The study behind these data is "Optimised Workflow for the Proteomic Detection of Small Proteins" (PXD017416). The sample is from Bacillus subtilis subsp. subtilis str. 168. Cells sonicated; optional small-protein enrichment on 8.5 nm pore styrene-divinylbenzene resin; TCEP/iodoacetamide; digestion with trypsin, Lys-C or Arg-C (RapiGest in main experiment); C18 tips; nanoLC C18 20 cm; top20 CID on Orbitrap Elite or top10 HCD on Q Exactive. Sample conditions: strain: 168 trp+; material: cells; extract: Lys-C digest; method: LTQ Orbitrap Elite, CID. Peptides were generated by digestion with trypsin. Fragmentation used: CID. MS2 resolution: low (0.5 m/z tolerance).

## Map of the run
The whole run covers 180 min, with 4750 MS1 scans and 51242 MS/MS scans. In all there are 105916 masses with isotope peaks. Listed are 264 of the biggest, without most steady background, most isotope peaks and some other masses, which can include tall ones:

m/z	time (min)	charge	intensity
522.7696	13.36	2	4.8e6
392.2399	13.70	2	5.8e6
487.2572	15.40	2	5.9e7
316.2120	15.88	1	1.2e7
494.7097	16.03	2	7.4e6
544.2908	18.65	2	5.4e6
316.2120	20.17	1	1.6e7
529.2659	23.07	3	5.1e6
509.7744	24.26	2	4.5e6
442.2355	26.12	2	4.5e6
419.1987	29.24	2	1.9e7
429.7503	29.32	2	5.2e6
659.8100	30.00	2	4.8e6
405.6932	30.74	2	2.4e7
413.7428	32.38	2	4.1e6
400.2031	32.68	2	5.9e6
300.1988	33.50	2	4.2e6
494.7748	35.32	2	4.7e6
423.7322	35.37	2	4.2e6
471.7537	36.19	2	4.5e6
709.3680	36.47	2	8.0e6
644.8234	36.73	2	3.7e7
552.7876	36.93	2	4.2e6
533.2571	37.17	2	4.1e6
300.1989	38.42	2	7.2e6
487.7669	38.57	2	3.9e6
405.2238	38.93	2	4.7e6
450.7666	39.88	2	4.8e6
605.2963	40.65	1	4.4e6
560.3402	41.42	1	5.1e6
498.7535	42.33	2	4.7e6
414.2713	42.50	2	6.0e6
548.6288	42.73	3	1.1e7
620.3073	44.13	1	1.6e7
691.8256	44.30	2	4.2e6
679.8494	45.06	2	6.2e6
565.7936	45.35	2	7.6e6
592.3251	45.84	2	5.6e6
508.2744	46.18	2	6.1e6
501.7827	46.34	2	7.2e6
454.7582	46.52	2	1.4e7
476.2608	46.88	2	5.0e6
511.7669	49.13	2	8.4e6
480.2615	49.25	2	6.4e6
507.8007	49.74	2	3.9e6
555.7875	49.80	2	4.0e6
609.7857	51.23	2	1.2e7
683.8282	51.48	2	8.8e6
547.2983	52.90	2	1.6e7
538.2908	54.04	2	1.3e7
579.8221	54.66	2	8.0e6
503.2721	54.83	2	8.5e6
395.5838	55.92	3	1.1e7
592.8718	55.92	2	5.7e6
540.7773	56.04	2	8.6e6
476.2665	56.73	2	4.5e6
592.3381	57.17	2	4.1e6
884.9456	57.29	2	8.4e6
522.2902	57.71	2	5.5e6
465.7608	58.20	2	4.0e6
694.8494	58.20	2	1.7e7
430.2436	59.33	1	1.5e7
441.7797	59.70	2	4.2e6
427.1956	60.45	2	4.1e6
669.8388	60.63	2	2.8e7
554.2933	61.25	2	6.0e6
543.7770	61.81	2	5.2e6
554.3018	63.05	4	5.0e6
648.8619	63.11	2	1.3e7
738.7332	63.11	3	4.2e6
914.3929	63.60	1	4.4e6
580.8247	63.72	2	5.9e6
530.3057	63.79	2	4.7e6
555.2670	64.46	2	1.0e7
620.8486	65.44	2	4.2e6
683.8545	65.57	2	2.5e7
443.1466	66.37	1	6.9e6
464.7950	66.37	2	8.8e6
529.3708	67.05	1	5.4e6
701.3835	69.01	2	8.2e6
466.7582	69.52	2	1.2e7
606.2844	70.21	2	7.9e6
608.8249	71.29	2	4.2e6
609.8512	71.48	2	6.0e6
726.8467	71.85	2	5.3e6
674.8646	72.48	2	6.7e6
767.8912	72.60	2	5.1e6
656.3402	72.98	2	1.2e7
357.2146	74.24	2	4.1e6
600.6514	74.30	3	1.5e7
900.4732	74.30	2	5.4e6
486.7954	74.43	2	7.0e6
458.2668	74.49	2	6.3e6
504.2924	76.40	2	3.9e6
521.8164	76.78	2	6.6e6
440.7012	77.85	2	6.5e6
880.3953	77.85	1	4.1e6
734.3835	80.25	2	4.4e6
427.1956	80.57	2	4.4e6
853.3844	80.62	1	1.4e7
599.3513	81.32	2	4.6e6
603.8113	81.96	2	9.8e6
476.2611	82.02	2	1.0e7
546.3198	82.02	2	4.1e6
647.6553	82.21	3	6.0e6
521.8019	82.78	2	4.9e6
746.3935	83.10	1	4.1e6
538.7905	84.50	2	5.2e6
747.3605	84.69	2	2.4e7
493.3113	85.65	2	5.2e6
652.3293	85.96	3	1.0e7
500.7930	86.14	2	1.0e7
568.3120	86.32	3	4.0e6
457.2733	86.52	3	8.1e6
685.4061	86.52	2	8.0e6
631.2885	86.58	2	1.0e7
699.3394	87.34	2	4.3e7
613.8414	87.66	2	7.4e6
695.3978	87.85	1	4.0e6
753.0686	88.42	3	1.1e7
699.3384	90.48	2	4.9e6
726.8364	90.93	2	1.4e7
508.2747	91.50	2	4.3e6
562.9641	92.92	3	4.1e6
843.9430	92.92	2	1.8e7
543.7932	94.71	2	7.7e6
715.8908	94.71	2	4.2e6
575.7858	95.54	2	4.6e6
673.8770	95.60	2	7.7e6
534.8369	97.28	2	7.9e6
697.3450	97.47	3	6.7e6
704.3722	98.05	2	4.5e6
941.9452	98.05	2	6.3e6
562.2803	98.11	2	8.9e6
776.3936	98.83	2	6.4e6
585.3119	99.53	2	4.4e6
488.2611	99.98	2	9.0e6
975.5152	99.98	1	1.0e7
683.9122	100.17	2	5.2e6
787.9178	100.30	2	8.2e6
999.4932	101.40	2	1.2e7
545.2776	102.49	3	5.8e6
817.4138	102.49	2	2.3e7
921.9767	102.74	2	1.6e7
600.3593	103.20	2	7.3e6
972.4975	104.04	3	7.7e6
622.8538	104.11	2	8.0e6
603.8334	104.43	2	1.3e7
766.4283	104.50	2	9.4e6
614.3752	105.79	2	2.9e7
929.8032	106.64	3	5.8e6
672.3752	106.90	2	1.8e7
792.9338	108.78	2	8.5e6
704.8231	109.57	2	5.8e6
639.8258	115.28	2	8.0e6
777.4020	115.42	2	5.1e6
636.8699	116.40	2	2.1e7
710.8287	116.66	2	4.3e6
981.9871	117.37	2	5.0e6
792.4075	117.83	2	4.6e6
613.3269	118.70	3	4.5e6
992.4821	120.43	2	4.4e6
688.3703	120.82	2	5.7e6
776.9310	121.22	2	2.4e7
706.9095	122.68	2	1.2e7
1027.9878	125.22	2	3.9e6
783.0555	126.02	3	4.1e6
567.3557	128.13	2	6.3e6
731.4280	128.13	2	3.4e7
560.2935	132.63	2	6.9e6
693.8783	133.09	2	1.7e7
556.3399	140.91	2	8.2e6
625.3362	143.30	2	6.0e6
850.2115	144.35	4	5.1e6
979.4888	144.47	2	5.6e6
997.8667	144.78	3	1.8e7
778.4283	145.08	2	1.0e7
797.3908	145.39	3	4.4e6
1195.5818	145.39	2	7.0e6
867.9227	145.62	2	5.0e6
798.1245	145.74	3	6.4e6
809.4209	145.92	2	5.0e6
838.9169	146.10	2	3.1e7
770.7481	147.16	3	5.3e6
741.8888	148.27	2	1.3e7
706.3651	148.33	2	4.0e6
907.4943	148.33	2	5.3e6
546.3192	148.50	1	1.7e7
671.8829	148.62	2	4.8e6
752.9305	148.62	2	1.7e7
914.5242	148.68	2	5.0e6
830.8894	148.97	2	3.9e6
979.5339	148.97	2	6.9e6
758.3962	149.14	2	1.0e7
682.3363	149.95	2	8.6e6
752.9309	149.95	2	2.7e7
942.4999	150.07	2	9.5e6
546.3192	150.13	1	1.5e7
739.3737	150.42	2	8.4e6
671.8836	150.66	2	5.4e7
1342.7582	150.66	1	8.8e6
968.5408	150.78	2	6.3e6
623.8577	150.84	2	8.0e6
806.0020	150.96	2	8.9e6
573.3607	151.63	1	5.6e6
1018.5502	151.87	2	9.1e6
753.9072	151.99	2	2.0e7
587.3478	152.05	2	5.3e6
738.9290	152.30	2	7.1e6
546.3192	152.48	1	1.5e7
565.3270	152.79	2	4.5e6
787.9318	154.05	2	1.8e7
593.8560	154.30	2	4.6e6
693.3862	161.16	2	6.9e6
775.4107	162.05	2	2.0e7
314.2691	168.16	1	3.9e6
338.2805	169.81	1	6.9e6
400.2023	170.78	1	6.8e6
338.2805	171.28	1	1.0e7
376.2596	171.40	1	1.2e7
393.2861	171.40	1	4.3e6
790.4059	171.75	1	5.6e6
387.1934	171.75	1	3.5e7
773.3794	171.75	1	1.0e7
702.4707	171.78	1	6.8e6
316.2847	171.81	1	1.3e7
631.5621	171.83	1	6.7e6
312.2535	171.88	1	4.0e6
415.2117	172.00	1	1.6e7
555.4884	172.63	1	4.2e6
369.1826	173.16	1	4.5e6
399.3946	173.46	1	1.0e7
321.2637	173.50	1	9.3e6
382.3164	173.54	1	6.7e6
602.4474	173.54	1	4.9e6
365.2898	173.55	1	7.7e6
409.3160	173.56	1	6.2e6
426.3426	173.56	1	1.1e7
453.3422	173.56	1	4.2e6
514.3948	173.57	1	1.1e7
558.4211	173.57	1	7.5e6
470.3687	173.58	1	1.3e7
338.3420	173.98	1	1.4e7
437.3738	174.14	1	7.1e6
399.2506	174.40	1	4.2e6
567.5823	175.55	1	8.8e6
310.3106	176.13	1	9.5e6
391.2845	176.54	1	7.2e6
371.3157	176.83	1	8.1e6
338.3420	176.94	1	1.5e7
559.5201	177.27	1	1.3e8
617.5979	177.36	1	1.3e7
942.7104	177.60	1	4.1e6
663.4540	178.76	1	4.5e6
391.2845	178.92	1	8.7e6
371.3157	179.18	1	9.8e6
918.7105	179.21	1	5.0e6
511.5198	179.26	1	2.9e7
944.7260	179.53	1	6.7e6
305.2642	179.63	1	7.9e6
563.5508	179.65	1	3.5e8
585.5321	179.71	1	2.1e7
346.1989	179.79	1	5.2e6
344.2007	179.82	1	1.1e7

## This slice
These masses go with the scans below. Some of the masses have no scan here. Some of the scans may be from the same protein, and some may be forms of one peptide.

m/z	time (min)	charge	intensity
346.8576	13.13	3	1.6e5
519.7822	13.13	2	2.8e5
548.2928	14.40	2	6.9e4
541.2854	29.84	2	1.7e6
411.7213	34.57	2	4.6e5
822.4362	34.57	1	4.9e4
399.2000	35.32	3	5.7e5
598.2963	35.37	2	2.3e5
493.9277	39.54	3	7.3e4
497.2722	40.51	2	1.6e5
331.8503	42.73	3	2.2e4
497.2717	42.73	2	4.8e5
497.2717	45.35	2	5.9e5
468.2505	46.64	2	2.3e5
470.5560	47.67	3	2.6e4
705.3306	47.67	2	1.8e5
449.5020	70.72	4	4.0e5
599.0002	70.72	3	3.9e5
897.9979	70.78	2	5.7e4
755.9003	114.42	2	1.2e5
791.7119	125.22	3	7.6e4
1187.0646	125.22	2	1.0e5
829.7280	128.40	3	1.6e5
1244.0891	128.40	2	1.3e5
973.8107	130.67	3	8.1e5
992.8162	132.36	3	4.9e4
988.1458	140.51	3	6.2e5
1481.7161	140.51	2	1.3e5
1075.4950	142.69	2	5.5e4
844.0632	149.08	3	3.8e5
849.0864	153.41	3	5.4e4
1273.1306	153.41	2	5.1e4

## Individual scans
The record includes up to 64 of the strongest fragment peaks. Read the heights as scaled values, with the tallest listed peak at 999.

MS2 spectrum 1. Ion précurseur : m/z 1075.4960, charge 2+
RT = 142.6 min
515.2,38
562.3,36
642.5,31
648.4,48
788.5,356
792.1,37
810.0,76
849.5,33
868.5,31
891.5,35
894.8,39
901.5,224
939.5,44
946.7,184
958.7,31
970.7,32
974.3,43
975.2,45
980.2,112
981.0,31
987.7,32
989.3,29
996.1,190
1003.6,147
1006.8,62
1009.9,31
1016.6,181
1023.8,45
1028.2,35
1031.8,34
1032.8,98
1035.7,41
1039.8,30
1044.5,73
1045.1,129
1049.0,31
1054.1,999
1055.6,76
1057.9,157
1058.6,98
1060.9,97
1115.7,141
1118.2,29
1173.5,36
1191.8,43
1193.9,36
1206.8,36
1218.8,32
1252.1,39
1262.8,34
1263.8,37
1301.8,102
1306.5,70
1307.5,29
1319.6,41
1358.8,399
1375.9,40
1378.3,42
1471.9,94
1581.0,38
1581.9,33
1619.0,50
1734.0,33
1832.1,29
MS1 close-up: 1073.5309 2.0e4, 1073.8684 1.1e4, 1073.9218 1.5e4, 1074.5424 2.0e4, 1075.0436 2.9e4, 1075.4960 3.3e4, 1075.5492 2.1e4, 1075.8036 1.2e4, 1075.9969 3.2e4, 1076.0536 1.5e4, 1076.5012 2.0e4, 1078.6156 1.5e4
Top hit: [Carbamyl]-TGAGSDFLGWVDLPEHYDK (good)
Source protein: Glucose-6-phosphate isomerase (pgi, P80860)
Fragment assignments:
562.3 → y4
788.5 → y6
849.5 → b9
901.5 → y7
975.2 → y17(2+)
1003.6 → y18(2+)
1016.6 → y8
1035.7 → b10
1115.7 → y9
1301.8 → y10
1358.8 → y11
1471.9 → y12
1619.0 → y13
1734.0 → y14

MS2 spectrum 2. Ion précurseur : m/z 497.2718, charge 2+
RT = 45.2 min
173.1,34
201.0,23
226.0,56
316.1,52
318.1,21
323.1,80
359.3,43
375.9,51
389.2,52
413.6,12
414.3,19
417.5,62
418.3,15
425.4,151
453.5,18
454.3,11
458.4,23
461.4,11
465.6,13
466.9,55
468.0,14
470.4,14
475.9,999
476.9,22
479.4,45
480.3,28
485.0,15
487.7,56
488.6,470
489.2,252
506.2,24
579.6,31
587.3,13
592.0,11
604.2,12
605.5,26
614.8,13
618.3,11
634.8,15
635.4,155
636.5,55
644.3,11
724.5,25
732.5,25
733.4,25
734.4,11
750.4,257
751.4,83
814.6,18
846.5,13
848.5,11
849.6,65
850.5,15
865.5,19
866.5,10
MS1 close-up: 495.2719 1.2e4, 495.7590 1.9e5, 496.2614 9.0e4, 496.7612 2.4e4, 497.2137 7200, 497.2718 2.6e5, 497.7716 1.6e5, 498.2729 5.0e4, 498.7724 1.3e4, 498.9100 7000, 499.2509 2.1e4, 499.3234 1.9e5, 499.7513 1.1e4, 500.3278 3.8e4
Top hit: [Carbamyl]-TVDFVNKK (good)
Source protein: Glucose-6-phosphate isomerase (pgi, P80860)
Fragment assignments:
359.3 → b3
375.9 → y6(2+)
389.2 → y3
425.4 → y7(2+)
488.6 → parent-18(2+)
506.2 → b4
605.5 → b5
635.4 → y5
636.5 → y5 13C
732.5 → y6-18
733.4 → y6-17
734.4 → y6-17 13C
750.4 → y6
751.4 → y6 13C
849.6 → y7
850.5 → y7 13C

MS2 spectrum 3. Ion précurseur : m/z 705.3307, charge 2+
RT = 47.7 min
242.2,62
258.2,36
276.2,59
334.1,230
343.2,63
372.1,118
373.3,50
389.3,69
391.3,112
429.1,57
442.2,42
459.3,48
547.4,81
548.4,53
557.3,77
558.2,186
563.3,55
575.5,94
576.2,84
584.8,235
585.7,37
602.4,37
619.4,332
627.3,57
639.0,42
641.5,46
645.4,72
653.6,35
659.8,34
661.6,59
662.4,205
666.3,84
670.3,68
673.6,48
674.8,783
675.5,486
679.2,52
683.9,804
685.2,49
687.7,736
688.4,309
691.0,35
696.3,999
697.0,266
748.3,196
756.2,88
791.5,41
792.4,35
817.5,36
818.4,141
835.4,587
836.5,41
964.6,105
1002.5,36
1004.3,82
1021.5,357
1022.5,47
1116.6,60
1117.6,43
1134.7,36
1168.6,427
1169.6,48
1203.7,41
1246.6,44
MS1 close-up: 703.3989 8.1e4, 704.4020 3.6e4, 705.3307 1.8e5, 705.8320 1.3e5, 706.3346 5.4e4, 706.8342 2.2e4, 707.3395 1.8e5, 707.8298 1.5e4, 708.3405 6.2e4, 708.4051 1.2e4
Top hit: QLFGESEGK[Carbamyl]DEK (good)
Source protein: Glucose-6-phosphate isomerase (pgi, P80860)
Fragment assignments:
242.2 → b2
258.2 → y2-18
276.2 → y2
372.1 → b3-17
389.3 → b3
391.3 → y3
547.4 → a5
557.3 → b5-18
558.2 → b5-17
575.5 → b5
584.8 → y10(2+)
602.4 → y5-17
619.4 → y5
641.5 → y11(2+)
645.4 → b6-17
662.4 → b6
696.3 → parent-18(2+)
748.3 → y6
791.5 → b7
817.5 → y7-18
818.4 → y7-17
835.4 → y7
836.5 → y7 13C
964.6 → y8
1002.5 → b9-17
1021.5 → y9
1022.5 → y9 13C
1116.6 → b10-18
1134.7 → b10
1168.6 → y10
1169.6 → y10 13C
1246.6 → b11-17

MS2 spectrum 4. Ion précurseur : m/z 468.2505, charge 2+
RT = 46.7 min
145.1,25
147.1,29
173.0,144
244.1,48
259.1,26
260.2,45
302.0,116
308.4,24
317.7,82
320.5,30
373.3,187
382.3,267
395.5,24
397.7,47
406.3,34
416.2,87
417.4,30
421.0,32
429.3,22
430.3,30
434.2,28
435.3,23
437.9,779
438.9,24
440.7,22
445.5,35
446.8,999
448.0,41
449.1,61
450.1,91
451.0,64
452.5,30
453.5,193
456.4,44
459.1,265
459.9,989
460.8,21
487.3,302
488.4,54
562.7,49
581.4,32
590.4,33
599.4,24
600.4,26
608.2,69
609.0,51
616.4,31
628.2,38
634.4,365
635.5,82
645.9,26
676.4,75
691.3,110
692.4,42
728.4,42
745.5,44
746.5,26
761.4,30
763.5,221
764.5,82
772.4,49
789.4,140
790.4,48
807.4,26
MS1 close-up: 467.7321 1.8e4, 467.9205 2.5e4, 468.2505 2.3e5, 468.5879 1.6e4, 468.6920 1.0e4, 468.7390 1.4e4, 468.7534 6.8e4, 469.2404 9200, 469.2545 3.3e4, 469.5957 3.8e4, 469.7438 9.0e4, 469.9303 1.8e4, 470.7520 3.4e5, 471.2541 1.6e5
Top hit: [Carbamyl]-EEFARIK (good)
Source protein: Glucose-6-phosphate isomerase (pgi, P80860)
Fragment assignments:
145.1 → a1
147.1 → y1
173.0 → b1
260.2 → y2
302.0 → b2
317.7 → y5(2+)
373.3 → y6-18(2+)
382.3 → y6(2+)
416.2 → y3
417.4 → y3 13C
449.1 → b3
459.1 → parent-18(2+)
487.3 → y4
488.4 → y4 13C
634.4 → y5
635.5 → y5 13C
676.4 → b5
745.5 → y6-18
746.5 → y6-18 13C
763.5 → y6
764.5 → y6 13C
772.4 → b6-17
789.4 → b6
790.4 → b6 13C

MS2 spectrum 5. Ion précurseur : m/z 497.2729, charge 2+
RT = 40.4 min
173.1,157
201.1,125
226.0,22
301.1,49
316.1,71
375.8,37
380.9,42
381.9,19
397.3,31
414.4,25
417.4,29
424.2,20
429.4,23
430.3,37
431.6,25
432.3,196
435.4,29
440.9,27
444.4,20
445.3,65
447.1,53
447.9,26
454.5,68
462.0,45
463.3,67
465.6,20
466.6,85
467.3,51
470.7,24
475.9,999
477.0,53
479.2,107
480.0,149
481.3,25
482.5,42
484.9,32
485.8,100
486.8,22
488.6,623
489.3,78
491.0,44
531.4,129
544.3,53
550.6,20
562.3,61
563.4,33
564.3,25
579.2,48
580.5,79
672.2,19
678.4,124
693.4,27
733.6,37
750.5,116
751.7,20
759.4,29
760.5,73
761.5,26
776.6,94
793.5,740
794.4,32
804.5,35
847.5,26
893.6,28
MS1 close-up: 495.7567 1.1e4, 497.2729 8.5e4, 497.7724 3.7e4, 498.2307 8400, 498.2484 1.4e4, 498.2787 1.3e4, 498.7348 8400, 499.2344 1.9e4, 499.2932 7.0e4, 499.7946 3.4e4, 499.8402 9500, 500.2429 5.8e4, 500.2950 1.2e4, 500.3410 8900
Top hit: TVDFVNK[Carbamyl]K (good)
Source protein: Glucose-6-phosphate isomerase (pgi, P80860)
Fragment assignments:
173.1 → a2
201.1 → b2
414.4 → y3-18
432.3 → y3
445.3 → b4-18
463.3 → b4
488.6 → parent-18(2+)
531.4 → y4
544.3 → b5-18
562.3 → b5
678.4 → y5
793.5 → y6
794.4 → y6 13C
847.5 → b7

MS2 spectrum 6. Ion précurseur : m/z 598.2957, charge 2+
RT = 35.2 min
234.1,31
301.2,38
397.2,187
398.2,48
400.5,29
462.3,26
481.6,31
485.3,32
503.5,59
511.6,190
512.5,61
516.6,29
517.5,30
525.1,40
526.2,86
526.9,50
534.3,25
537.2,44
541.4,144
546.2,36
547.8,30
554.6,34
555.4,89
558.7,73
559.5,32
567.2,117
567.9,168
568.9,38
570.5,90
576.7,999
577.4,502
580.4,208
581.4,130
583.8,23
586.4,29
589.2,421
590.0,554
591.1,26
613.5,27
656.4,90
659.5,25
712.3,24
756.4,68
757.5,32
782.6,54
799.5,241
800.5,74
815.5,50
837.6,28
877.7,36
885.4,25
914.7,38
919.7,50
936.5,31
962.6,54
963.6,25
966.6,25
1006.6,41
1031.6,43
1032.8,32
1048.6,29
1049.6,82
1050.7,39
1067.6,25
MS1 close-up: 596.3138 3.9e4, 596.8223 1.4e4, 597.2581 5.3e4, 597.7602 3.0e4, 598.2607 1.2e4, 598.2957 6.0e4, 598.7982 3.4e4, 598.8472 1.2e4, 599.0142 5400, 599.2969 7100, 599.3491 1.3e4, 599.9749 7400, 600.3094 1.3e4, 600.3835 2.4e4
Top hit: [Carbamyl]-THVRFDYSK (good)
Source protein: Glucose-6-phosphate isomerase (pgi, P80860)
Fragment assignments:
234.1 → y2
397.2 → y3
398.2 → y3 13C
526.2 → y8(2+)
589.2 → parent-18(2+)
656.4 → a5
799.5 → b6
800.5 → b6 13C
815.5 → y6
914.7 → y7
962.6 → b7
963.6 → b7 13C
1031.6 → b8-18
1049.6 → b8
1050.7 → b8 13C

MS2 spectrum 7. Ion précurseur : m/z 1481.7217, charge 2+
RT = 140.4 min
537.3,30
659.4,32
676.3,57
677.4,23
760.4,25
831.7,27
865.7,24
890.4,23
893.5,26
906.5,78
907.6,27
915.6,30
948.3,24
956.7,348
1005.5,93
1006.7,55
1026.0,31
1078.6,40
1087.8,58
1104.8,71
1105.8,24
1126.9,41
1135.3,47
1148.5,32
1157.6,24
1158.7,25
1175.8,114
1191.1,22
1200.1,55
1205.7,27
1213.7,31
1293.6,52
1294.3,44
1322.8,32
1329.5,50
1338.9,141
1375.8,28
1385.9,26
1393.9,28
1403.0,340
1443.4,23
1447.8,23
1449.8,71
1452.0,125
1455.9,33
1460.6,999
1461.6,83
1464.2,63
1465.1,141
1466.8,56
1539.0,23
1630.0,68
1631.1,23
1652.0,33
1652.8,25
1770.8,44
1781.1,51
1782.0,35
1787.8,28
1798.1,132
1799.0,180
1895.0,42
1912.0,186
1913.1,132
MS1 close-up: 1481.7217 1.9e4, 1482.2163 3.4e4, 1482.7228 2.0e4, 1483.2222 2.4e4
Top hit: [Carbamyl]-DFATSELEDNPAYQYAVVRNVLYNK (good)
Source protein: Glucose-6-phosphate isomerase (pgi, P80860)
Fragment assignments:
676.3 → b6-18
677.4 → b6-18 13C
906.5 → y7
907.6 → y7 13C
956.7 → y16(2+)
1078.6 → y18(2+)
1104.8 → y9
1105.8 → y9 13C
1135.3 → y19(2+)
1148.5 → b10-17
1158.7 → y10-17
1175.8 → y10
1338.9 → y11
1403.0 → y24(2+)
1449.8 → y12-17
1466.8 → y12
1630.0 → y13
1631.1 → y13 13C
1770.8 → b15-17
1787.8 → b15
1798.1 → y15
1799.0 → y15 13C
1895.0 → y16-17
1912.0 → y16
1913.1 → y16 13C

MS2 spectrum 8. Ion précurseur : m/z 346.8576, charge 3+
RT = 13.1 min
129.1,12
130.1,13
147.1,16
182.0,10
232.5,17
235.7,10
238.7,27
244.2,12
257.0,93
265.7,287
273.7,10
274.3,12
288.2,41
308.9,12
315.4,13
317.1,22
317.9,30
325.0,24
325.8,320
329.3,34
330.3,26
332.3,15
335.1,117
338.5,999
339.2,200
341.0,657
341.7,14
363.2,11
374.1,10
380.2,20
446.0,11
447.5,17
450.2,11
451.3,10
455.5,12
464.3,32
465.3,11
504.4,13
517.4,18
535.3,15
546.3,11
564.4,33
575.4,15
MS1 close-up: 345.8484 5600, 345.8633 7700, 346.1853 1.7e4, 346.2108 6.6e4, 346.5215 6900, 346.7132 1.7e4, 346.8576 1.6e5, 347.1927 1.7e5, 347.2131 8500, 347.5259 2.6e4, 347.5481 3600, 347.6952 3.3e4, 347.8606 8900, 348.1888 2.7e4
Top hit: ARIYATTDK (firm)
Source protein: Glucose-6-phosphate isomerase (pgi, P80860)
Fragment assignments:
288.2 → b5(2+)
338.5 → b6(2+)
341.0 → parent-18(3+)
464.3 → y4
465.3 → y4 13C

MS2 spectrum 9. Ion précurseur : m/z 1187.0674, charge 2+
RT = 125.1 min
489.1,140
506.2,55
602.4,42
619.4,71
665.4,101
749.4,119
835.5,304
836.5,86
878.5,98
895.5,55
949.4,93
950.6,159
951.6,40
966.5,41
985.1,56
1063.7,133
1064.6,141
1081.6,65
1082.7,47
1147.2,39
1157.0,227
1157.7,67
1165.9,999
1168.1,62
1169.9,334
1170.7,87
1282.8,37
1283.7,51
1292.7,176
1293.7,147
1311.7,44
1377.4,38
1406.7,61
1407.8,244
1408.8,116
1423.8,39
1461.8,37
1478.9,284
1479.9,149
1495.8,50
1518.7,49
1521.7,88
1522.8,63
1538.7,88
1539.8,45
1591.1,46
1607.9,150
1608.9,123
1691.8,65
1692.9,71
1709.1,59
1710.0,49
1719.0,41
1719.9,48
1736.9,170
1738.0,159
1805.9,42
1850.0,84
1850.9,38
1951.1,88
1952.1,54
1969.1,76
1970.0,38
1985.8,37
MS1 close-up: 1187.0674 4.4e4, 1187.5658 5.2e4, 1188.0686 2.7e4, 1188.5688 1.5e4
Top hit: [Carbamyl]-HELTIEEADNDLDGLNYLAGK (good)
Source protein: Glucose-6-phosphate isomerase (pgi, P80860)
Fragment assignments:
506.2 → b4-18
619.4 → b5-18
665.4 → y6
749.4 → b6-17
835.5 → y8
836.5 → y8 13C
878.5 → b7-17
895.5 → b7
950.6 → y9
951.6 → y9 13C
966.5 → b8
1063.7 → y10
1064.6 → b9-17
1081.6 → b9
1082.7 → b9 13C
1292.7 → y12
1293.7 → y12 13C
1406.7 → b12-17
1407.8 → y13
1408.8 → y13 13C
1423.8 → b12
1461.8 → y14-17
1478.9 → y14
1479.9 → y14 13C
1521.7 → b13-17
1522.8 → b13-17 13C
1538.7 → b13
1539.8 → b13 13C
1607.9 → y15
1608.9 → y15 13C
1691.8 → b15-17
1692.9 → b15-17 13C
1719.0 → y16-18
1719.9 → y16-17
1736.9 → y16
1738.0 → y16 13C
1805.9 → b16-17
1850.0 → y17
1850.9 → y17 13C
1951.1 → y18
1952.1 → y18 13C
1985.8 → b17

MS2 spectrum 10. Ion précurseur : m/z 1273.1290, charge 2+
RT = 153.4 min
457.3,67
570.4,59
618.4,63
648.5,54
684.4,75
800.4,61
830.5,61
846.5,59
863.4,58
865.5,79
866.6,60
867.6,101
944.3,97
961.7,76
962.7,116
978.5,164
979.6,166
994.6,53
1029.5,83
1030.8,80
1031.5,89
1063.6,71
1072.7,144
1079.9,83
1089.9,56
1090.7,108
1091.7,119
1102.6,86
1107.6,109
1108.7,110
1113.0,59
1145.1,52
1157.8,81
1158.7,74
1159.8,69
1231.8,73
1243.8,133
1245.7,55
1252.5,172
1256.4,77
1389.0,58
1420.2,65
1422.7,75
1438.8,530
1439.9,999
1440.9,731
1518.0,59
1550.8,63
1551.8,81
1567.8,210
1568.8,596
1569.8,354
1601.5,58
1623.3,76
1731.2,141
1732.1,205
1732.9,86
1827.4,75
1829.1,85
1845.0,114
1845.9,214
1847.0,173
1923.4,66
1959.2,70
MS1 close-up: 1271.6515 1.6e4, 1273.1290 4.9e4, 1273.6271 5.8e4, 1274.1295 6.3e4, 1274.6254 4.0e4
Top hit: TIEMLINYEPALQYFAEWWK (firm)
Source protein: Glucose-6-phosphate isomerase (pgi, P80860)
Fragment assignments:
457.3 → b4-18
570.4 → b5-18
648.5 → y4
684.4 → b6-17
978.5 → b8
979.6 → y15(2+)
1029.5 → y7
1107.6 → b9
1438.8 → y11
1550.8 → y12-17
1567.8 → y12
1845.0 → y14

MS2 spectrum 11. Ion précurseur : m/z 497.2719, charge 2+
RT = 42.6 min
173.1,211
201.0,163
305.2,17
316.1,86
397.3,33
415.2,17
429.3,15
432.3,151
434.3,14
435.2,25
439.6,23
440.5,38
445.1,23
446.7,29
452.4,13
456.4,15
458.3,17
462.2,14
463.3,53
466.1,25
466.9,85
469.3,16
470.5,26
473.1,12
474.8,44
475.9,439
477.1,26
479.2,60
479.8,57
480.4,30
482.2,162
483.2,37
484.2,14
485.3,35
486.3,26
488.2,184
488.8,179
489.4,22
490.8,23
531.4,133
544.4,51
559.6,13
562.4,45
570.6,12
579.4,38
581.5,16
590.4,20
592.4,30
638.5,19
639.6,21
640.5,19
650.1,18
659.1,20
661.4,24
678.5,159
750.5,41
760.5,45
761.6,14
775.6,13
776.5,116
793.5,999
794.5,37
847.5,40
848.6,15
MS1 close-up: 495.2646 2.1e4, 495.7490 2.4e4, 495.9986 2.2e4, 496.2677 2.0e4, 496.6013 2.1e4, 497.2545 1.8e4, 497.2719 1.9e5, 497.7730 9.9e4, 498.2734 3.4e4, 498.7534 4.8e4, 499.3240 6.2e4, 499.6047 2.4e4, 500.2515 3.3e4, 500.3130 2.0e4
Same precursor as scan 5, but 2 min later. The peaks in common include that scan's b2, b4, b5, b7, y3, y4, y5 and y6.
Top hit: TVDFVNK[Carbamyl]K (good)
Source protein: Glucose-6-phosphate isomerase (pgi, P80860)
Fragment assignments:
173.1 → a2
201.0 → b2
316.1 → b3
397.3 → y6(2+)
432.3 → y3
435.2 → a4
463.3 → b4
488.2 → parent-18(2+)
531.4 → y4
544.4 → b5-18
562.4 → b5
661.4 → y5-17
678.5 → y5
776.5 → y6-17
793.5 → y6
794.5 → y6 13C
847.5 → b7
848.6 → b7 13C

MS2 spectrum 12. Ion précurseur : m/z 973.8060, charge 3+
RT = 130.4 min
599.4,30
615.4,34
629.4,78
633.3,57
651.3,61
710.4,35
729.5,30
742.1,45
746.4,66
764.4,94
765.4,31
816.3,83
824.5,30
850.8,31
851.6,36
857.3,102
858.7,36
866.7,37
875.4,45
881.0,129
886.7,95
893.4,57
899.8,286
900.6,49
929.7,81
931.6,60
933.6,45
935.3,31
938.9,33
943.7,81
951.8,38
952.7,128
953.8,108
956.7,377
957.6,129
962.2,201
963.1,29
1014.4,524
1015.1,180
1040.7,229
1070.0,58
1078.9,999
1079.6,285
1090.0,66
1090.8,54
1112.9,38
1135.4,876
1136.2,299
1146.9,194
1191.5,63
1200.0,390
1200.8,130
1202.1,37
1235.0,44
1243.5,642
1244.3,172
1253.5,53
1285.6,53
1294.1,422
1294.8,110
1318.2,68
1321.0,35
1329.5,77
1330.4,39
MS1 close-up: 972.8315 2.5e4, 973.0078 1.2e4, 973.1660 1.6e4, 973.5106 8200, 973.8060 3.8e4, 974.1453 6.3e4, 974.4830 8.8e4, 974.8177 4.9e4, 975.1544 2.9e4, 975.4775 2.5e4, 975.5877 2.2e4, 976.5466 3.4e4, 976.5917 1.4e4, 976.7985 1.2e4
Compared with scan 7, the neutral mass is about 43.03 Da lighter. Recurring here: scan 7's y16(2+), y18(2+) and y19(2+).
Top hit: DFATSELEDNPAYQYAVVRNVLYNK (good)
Source protein: Glucose-6-phosphate isomerase (pgi, P80860)
Fragment assignments:
633.3 → b6-18
651.3 → b6
746.4 → b7-18
764.4 → b7
765.4 → b7 13C
875.4 → b8-18
886.7 → y23(3+)
893.4 → b8
956.7 → y16(2+)
1014.4 → y17(2+)
1078.9 → y18(2+)
1135.4 → y19(2+)
1200.0 → y20(2+)
1243.5 → y21(2+)
1294.1 → y22(2+)

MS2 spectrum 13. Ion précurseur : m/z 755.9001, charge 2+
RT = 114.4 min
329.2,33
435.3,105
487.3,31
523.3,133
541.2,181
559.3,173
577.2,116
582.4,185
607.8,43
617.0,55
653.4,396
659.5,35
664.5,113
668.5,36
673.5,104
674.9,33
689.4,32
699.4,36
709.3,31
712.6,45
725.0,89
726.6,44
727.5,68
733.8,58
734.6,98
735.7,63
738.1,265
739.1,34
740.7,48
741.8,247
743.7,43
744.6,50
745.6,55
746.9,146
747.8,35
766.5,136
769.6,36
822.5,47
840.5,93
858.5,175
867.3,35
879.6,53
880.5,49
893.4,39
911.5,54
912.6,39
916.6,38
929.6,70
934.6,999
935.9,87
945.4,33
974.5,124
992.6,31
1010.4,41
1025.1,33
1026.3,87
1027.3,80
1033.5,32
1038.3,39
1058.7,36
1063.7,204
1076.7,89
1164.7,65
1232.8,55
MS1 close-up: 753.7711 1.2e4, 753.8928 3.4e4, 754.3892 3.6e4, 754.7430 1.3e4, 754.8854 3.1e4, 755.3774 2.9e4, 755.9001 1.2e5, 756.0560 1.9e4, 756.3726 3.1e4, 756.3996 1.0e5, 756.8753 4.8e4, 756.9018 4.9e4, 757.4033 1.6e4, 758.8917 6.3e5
Top hit: SGTTTEPAIAFRIF (firm)
Source protein: Glucose-6-phosphate isomerase (pgi, P80860)
Fragment assignments:
329.2 → b4-18
435.3 → y3
559.3 → b6-18
577.2 → b6
582.4 → y4
653.4 → y5
673.5 → b13(2+)
727.5 → b8-18
746.9 → parent-18(2+)
766.5 → y6
840.5 → b9-18
858.5 → b9
911.5 → b10-18
912.6 → b10-18 13C
916.6 → y8-18
929.6 → b10
934.6 → y8
1058.7 → b11-18
1063.7 → y9
1076.7 → b11
1164.7 → y10
1232.8 → b12

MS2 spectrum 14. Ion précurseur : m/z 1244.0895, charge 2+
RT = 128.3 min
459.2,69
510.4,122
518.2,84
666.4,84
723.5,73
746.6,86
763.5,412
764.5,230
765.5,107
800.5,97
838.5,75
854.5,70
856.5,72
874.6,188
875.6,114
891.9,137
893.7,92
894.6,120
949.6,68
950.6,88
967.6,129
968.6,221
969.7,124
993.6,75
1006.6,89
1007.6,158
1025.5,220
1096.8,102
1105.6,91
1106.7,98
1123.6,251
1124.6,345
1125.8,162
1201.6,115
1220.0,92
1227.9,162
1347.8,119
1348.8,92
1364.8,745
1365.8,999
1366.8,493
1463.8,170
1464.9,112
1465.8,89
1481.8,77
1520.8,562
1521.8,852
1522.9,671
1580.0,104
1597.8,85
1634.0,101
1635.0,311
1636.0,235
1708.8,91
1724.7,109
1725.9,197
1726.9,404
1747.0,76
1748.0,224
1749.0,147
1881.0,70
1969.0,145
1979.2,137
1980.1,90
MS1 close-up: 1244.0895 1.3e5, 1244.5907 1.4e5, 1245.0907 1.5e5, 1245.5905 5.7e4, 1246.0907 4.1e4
Top hit: AC[Carbamidomethyl]AMSGYLLGVNPFDQPGVEAYK (good)
Source protein: Glucose-6-phosphate isomerase (pgi, P80860)
Fragment assignments:
510.4 → y4
666.4 → y6
763.5 → y7
764.5 → y7 13C
854.5 → b8
949.6 → b9-18
967.6 → b9
1006.6 → y9 or b10-18
1007.6 → b10-17
1105.6 → b11-18
1123.6 → b11
1364.8 → y12
1463.8 → y13 or b14-18
1481.8 → b14
1520.8 → y14
1634.0 → y15
1724.7 → b16
1747.0 → y16

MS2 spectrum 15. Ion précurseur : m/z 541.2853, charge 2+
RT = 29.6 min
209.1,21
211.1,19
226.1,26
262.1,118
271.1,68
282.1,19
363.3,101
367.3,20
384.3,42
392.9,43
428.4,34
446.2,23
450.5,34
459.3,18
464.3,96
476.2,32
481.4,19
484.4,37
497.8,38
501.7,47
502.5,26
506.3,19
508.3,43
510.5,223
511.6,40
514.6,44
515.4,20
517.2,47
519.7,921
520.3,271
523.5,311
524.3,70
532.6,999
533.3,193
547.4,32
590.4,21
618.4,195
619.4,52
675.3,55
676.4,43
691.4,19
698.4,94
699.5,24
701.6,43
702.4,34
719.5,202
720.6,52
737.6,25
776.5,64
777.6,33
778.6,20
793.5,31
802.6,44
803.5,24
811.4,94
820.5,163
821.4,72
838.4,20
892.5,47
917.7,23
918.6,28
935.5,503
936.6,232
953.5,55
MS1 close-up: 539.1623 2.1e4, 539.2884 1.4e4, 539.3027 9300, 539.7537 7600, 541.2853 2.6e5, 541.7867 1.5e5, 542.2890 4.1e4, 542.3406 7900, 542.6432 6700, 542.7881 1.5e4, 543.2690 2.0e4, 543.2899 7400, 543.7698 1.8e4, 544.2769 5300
Top hit: [Carbamyl]-ARIYATTDK (good)
Source protein: Glucose-6-phosphate isomerase (pgi, P80860)
Fragment assignments:
262.1 → y2
271.1 → b2
363.3 → y3
367.3 → b3-17
384.3 → b3
446.2 → y4-18
464.3 → y4
532.6 → parent-18(2+)
547.4 → b4
590.4 → a5
618.4 → b5
619.4 → b5 13C
698.4 → y6
699.5 → y6 13C
719.5 → b6
720.6 → b6 13C
793.5 → y7-18
811.4 → y7
820.5 → b7
821.4 → b7 13C
935.5 → b8
936.6 → b8 13C

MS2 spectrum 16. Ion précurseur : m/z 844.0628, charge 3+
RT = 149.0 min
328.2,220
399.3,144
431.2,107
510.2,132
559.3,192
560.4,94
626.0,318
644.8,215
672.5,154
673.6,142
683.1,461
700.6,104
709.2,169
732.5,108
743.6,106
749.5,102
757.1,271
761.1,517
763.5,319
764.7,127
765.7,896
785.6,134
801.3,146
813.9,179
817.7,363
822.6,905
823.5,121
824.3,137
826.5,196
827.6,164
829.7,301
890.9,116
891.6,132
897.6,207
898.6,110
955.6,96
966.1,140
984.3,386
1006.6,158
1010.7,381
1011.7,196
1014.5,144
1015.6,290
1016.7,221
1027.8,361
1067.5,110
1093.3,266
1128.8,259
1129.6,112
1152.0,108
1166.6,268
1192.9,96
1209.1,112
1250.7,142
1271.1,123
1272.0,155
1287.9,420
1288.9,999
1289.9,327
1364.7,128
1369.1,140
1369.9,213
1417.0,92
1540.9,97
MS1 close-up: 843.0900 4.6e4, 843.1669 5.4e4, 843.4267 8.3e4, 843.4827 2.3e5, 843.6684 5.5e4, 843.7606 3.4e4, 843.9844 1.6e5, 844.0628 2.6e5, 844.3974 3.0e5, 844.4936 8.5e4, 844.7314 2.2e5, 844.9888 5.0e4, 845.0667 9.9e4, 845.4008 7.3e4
Compared with scan 14, the neutral mass is about 43.00 Da heavier. Recurring here: scan 14's y4, y7 and y12. Shifted by that mass: that scan's b8 to 897.6, b9 to 1010.7, b11 to 1166.6.
Top hit: [Carbamyl]-AC[Carbamidomethyl]AMSGYLLGVNPFDQPGVEAYK (fair)
Source protein: Glucose-6-phosphate isomerase (pgi, P80860), if the peptide is right
Fragment assignments:
328.2 → b3-18
510.2 → y4
626.0 → y11(2+)
683.1 → y12(2+)
732.5 → y13(2+)
761.1 → y14(2+)
763.5 → y7
817.7 → y15(2+)
891.6 → y8
897.6 → b8
898.6 → b8 13C
955.6 → y17(2+)
984.3 → y18(2+)
1006.6 → y9
1010.7 → b9
1011.7 → b9 13C
1027.8 → y19(2+)
1093.3 → y20(2+)
1128.8 → y21(2+)
1166.6 → b11
1192.9 → b22(2+)
1250.7 → y11
1364.7 → y12

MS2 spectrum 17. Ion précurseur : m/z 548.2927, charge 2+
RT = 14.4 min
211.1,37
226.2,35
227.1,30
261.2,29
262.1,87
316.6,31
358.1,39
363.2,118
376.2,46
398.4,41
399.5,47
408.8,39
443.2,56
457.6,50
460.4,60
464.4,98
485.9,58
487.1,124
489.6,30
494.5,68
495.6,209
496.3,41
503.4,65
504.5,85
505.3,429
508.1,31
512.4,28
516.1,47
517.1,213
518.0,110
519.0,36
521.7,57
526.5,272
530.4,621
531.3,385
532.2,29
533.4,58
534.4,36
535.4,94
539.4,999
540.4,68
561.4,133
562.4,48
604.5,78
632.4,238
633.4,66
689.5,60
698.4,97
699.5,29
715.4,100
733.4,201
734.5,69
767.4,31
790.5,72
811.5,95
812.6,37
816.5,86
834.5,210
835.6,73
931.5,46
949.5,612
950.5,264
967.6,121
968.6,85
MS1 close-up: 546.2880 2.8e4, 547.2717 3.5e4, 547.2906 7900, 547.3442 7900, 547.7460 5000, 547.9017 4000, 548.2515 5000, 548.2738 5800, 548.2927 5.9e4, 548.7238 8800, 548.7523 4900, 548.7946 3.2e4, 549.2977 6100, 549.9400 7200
Relative to scan 15, this peptide measures about 14.01 Da heavier. Shared peaks include scan 15's y2, y3, y4, y6 and y7. Shifted by that mass: scan 15's b3 to 398.4, b4 to 561.4, b5 to 632.4, b6 to 733.4, b7 to 834.5.
Top hit: [Carbamidomethyl]-ARIYATTDK (tentative)
Source protein: Glucose-6-phosphate isomerase (pgi, P80860), if the peptide is right
Fragment assignments:
262.1 → y2
363.2 → y3
398.4 → b3
464.4 → y4
535.4 → y5
539.4 → parent-18(2+)
561.4 → b4
562.4 → b4 13C
632.4 → b5
633.4 → b5 13C
698.4 → y6
699.5 → y6 13C
715.4 → b6-18
733.4 → b6
734.5 → b6 13C
811.5 → y7
812.6 → y7 13C
816.5 → b7-18
834.5 → b7
835.6 → b7 13C
931.5 → b8-18
949.5 → b8
967.6 → y8
968.6 → y8 13C

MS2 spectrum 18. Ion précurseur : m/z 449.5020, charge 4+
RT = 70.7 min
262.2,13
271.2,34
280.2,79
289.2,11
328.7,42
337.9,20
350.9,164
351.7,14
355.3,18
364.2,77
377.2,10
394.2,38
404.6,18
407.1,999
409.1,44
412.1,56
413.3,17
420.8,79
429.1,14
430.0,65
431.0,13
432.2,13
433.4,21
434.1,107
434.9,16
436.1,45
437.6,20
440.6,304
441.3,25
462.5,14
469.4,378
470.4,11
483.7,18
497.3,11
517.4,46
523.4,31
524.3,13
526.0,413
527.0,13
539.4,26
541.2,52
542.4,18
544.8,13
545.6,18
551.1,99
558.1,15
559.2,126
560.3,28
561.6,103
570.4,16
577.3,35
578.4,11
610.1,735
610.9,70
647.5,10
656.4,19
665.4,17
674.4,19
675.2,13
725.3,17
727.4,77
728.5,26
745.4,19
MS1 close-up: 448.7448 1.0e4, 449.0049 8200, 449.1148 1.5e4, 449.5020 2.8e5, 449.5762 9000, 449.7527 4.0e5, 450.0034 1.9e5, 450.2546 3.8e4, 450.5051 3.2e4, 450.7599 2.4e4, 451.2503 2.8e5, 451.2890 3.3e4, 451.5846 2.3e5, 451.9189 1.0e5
Top hit: SGTTTEPAIAFRIFRK (firm)
Source protein: Glucose-6-phosphate isomerase (pgi, P80860)
Fragment assignments:
350.9 → y8(3+)
407.1 → y10(3+)
434.1 → y6(2+)
469.4 → y7(2+)
526.0 → y8(2+)
551.1 → y14(3+)
559.2 → b6-18
560.3 → b6-18 13C
561.6 → y9(2+)
577.3 → b6
578.4 → b6 13C
610.1 → y10(2+)

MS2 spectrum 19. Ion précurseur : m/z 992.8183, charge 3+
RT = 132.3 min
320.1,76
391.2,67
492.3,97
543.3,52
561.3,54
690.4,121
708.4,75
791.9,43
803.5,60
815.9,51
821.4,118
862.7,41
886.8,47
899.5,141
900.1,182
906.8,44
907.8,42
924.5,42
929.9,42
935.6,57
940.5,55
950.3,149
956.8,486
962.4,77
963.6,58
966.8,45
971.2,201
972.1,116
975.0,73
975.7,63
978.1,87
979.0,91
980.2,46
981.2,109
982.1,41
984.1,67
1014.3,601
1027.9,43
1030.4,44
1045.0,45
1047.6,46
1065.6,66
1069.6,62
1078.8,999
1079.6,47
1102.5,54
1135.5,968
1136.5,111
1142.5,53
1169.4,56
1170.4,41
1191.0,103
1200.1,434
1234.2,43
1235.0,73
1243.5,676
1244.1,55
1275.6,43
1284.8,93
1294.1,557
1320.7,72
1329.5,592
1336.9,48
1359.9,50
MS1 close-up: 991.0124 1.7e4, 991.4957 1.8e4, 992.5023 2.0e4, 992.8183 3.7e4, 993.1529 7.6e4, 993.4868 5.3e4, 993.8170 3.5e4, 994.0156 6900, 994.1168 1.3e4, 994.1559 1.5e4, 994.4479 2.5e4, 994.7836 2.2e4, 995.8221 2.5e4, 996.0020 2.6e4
Top hit: [Carbamidomethyl]-DFATSELEDNPAYQYAVVRNVLYNK (tentative)
Source protein: Glucose-6-phosphate isomerase (pgi, P80860), if the peptide is right
Fragment assignments:
320.1 → b2
391.2 → b3
492.3 → b4
561.3 → b5-18
690.4 → b6-18
708.4 → b6
803.5 → b7-18
821.4 → b7
899.5 → y15(2+)
950.3 → b8
956.8 → y16(2+)
1014.3 → y17(2+)
1065.6 → b9
1078.8 → y18(2+)
1135.5 → y19(2+)
1191.0 → y20-18(2+) or y20-17(2+)
1200.1 → y20(2+)
1243.5 → y21(2+)
1284.8 → y22-18(2+)
1294.1 → y22(2+)
1329.5 → y23(2+)

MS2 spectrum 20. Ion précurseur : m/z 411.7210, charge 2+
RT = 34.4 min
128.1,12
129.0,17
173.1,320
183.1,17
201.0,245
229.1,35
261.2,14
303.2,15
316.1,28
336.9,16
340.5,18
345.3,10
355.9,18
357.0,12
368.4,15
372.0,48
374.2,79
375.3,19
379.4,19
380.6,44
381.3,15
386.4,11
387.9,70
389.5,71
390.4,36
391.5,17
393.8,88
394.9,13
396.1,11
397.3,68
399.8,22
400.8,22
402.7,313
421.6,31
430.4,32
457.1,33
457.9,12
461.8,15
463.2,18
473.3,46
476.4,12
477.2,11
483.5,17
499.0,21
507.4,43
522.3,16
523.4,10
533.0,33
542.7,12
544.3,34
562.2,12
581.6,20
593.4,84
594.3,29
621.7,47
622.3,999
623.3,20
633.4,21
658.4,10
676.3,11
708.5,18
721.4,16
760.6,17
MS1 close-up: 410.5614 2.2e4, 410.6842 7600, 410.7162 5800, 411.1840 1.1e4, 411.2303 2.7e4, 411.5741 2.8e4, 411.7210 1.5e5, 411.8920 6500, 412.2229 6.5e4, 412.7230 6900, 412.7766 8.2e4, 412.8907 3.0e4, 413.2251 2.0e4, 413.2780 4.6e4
Compared with scan 11, this peptide measures about 171.10 Da lighter. Shared peaks include scan 11's b2 and b3. Shifted by that mass: that scan's y5 to 507.4 (y4 here), y6 to 622.3 (y5 here).
Top hit: TVDFVNK (firm)
Source protein: Glucose-6-phosphate isomerase (pgi, P80860)
Fragment assignments:
173.1 → a2
201.0 → b2
316.1 → b3
402.7 → parent-18(2+)
507.4 → y4
544.3 → b5-18
622.3 → y5
623.3 → y5 13C

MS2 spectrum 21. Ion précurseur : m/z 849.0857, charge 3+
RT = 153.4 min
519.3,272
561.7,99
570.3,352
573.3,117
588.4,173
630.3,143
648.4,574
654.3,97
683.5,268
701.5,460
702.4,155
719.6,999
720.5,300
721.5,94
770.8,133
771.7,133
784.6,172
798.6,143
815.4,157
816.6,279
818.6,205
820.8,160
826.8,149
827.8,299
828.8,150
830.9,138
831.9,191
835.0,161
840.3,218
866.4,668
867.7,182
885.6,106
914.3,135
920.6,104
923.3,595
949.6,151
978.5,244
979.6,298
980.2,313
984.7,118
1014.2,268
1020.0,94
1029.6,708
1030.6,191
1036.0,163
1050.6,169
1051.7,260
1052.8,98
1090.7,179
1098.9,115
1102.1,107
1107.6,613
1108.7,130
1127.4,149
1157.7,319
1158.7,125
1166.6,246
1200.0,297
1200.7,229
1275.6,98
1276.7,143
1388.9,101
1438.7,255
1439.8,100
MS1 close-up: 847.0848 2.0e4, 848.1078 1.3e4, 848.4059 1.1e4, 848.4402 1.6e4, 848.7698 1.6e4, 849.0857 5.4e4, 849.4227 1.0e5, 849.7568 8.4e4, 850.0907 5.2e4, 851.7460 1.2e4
Same neutral mass as scan 10, at another charge and at about the same time. Recurring here: that scan's b8, b9, y4, y7, y11 and y15(2+).
Top hit: TIEMLINYEPALQYFAEWWK (firm)
Source protein: Glucose-6-phosphate isomerase (pgi, P80860)
Fragment assignments:
519.3 → y3
570.3 → b5-18
588.4 → b5
630.3 → y4-18
648.4 → y4
701.5 → b6
719.6 → y5 or y11(2+)
784.6 → y12(2+)
815.4 → b7
866.4 → y6 or y13(2+)
923.3 → y14(2+)
949.6 → b16(2+)
978.5 → b8
979.6 → y15(2+)
1014.2 → b17(2+)
1029.6 → y7
1030.6 → y7 13C
1036.0 → y16(2+)
1107.6 → b9
1108.7 → b9 13C
1157.7 → y8
1158.7 → y8 13C
1275.6 → b11
1438.7 → y11
1439.8 → y11 13C

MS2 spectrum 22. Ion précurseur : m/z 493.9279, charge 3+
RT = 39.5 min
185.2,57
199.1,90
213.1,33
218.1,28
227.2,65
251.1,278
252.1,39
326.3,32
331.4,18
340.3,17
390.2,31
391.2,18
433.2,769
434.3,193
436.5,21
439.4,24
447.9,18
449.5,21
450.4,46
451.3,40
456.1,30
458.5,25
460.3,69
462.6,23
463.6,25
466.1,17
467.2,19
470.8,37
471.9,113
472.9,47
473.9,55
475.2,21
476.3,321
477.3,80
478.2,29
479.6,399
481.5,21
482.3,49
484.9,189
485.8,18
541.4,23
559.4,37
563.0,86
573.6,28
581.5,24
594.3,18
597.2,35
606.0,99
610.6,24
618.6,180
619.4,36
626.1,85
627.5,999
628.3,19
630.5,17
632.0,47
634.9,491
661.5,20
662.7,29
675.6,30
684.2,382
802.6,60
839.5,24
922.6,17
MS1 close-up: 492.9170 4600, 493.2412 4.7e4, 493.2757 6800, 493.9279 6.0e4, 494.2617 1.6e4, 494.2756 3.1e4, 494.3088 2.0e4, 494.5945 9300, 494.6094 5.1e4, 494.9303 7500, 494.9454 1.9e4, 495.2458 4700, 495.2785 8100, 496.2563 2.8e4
Top hit: none found

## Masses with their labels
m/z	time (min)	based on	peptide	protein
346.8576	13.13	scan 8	ARIYATTDK	pgi
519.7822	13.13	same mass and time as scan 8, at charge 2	ARIYATTDK	pgi
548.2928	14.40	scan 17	[Carbamidomethyl]-ARIYATTDK (uncertain)	pgi, if the peptide is right
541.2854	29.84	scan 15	[Carbamyl]-ARIYATTDK	pgi
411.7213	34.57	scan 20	TVDFVNK	pgi
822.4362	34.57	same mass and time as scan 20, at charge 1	TVDFVNK	pgi
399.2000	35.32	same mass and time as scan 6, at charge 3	[Carbamyl]-THVRFDYSK	pgi
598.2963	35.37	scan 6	[Carbamyl]-THVRFDYSK	pgi
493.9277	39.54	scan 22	unassigned	-
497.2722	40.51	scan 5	TVDFVNK[Carbamyl]K	pgi
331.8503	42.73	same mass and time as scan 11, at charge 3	TVDFVNK[Carbamyl]K	pgi
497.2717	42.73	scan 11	TVDFVNK[Carbamyl]K	pgi
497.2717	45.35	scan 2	[Carbamyl]-TVDFVNKK	pgi
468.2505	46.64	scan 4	[Carbamyl]-EEFARIK	pgi
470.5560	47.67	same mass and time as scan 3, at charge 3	QLFGESEGK[Carbamyl]DEK	pgi
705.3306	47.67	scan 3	QLFGESEGK[Carbamyl]DEK	pgi
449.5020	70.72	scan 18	SGTTTEPAIAFRIFRK	pgi
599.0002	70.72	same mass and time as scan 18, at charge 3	SGTTTEPAIAFRIFRK	pgi
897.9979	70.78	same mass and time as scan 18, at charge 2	SGTTTEPAIAFRIFRK	pgi
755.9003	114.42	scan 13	SGTTTEPAIAFRIF	pgi
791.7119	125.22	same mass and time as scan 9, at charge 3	[Carbamyl]-HELTIEEADNDLDGLNYLAGK	pgi
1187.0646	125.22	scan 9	[Carbamyl]-HELTIEEADNDLDGLNYLAGK	pgi
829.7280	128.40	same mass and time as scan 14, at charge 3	AC[Carbamidomethyl]AMSGYLLGVNPFDQPGVEAYK	pgi
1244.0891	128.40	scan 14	AC[Carbamidomethyl]AMSGYLLGVNPFDQPGVEAYK	pgi
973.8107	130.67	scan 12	DFATSELEDNPAYQYAVVRNVLYNK	pgi
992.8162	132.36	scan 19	[Carbamidomethyl]-DFATSELEDNPAYQYAVVRNVLYNK (only a guess)	pgi, if the peptide is right
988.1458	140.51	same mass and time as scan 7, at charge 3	[Carbamyl]-DFATSELEDNPAYQYAVVRNVLYNK	pgi
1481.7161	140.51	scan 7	[Carbamyl]-DFATSELEDNPAYQYAVVRNVLYNK	pgi
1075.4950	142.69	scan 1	[Carbamyl]-TGAGSDFLGWVDLPEHYDK	pgi
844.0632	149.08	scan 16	[Carbamyl]-AC[Carbamidomethyl]AMSGYLLGVNPFDQPGVEAYK (uncertain)	pgi, if the peptide is right
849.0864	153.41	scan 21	TIEMLINYEPALQYFAEWWK	pgi
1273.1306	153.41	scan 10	TIEMLINYEPALQYFAEWWK	pgi

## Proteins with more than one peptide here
- Scans 1, 2, 3, 4, 5, 6, 7, 8, 9, 10, 11, 12, 13, 14, 15, 18, 20 and 21: 13 peptides of Glucose-6-phosphate isomerase (pgi, P80860). These scans cover residues 2-10, 38-63, 145-160, 173-181, 239-263, 266-297, 336-364 and 403-425 of its 450 residues. Scans 16, 17 and 19 may belong here too.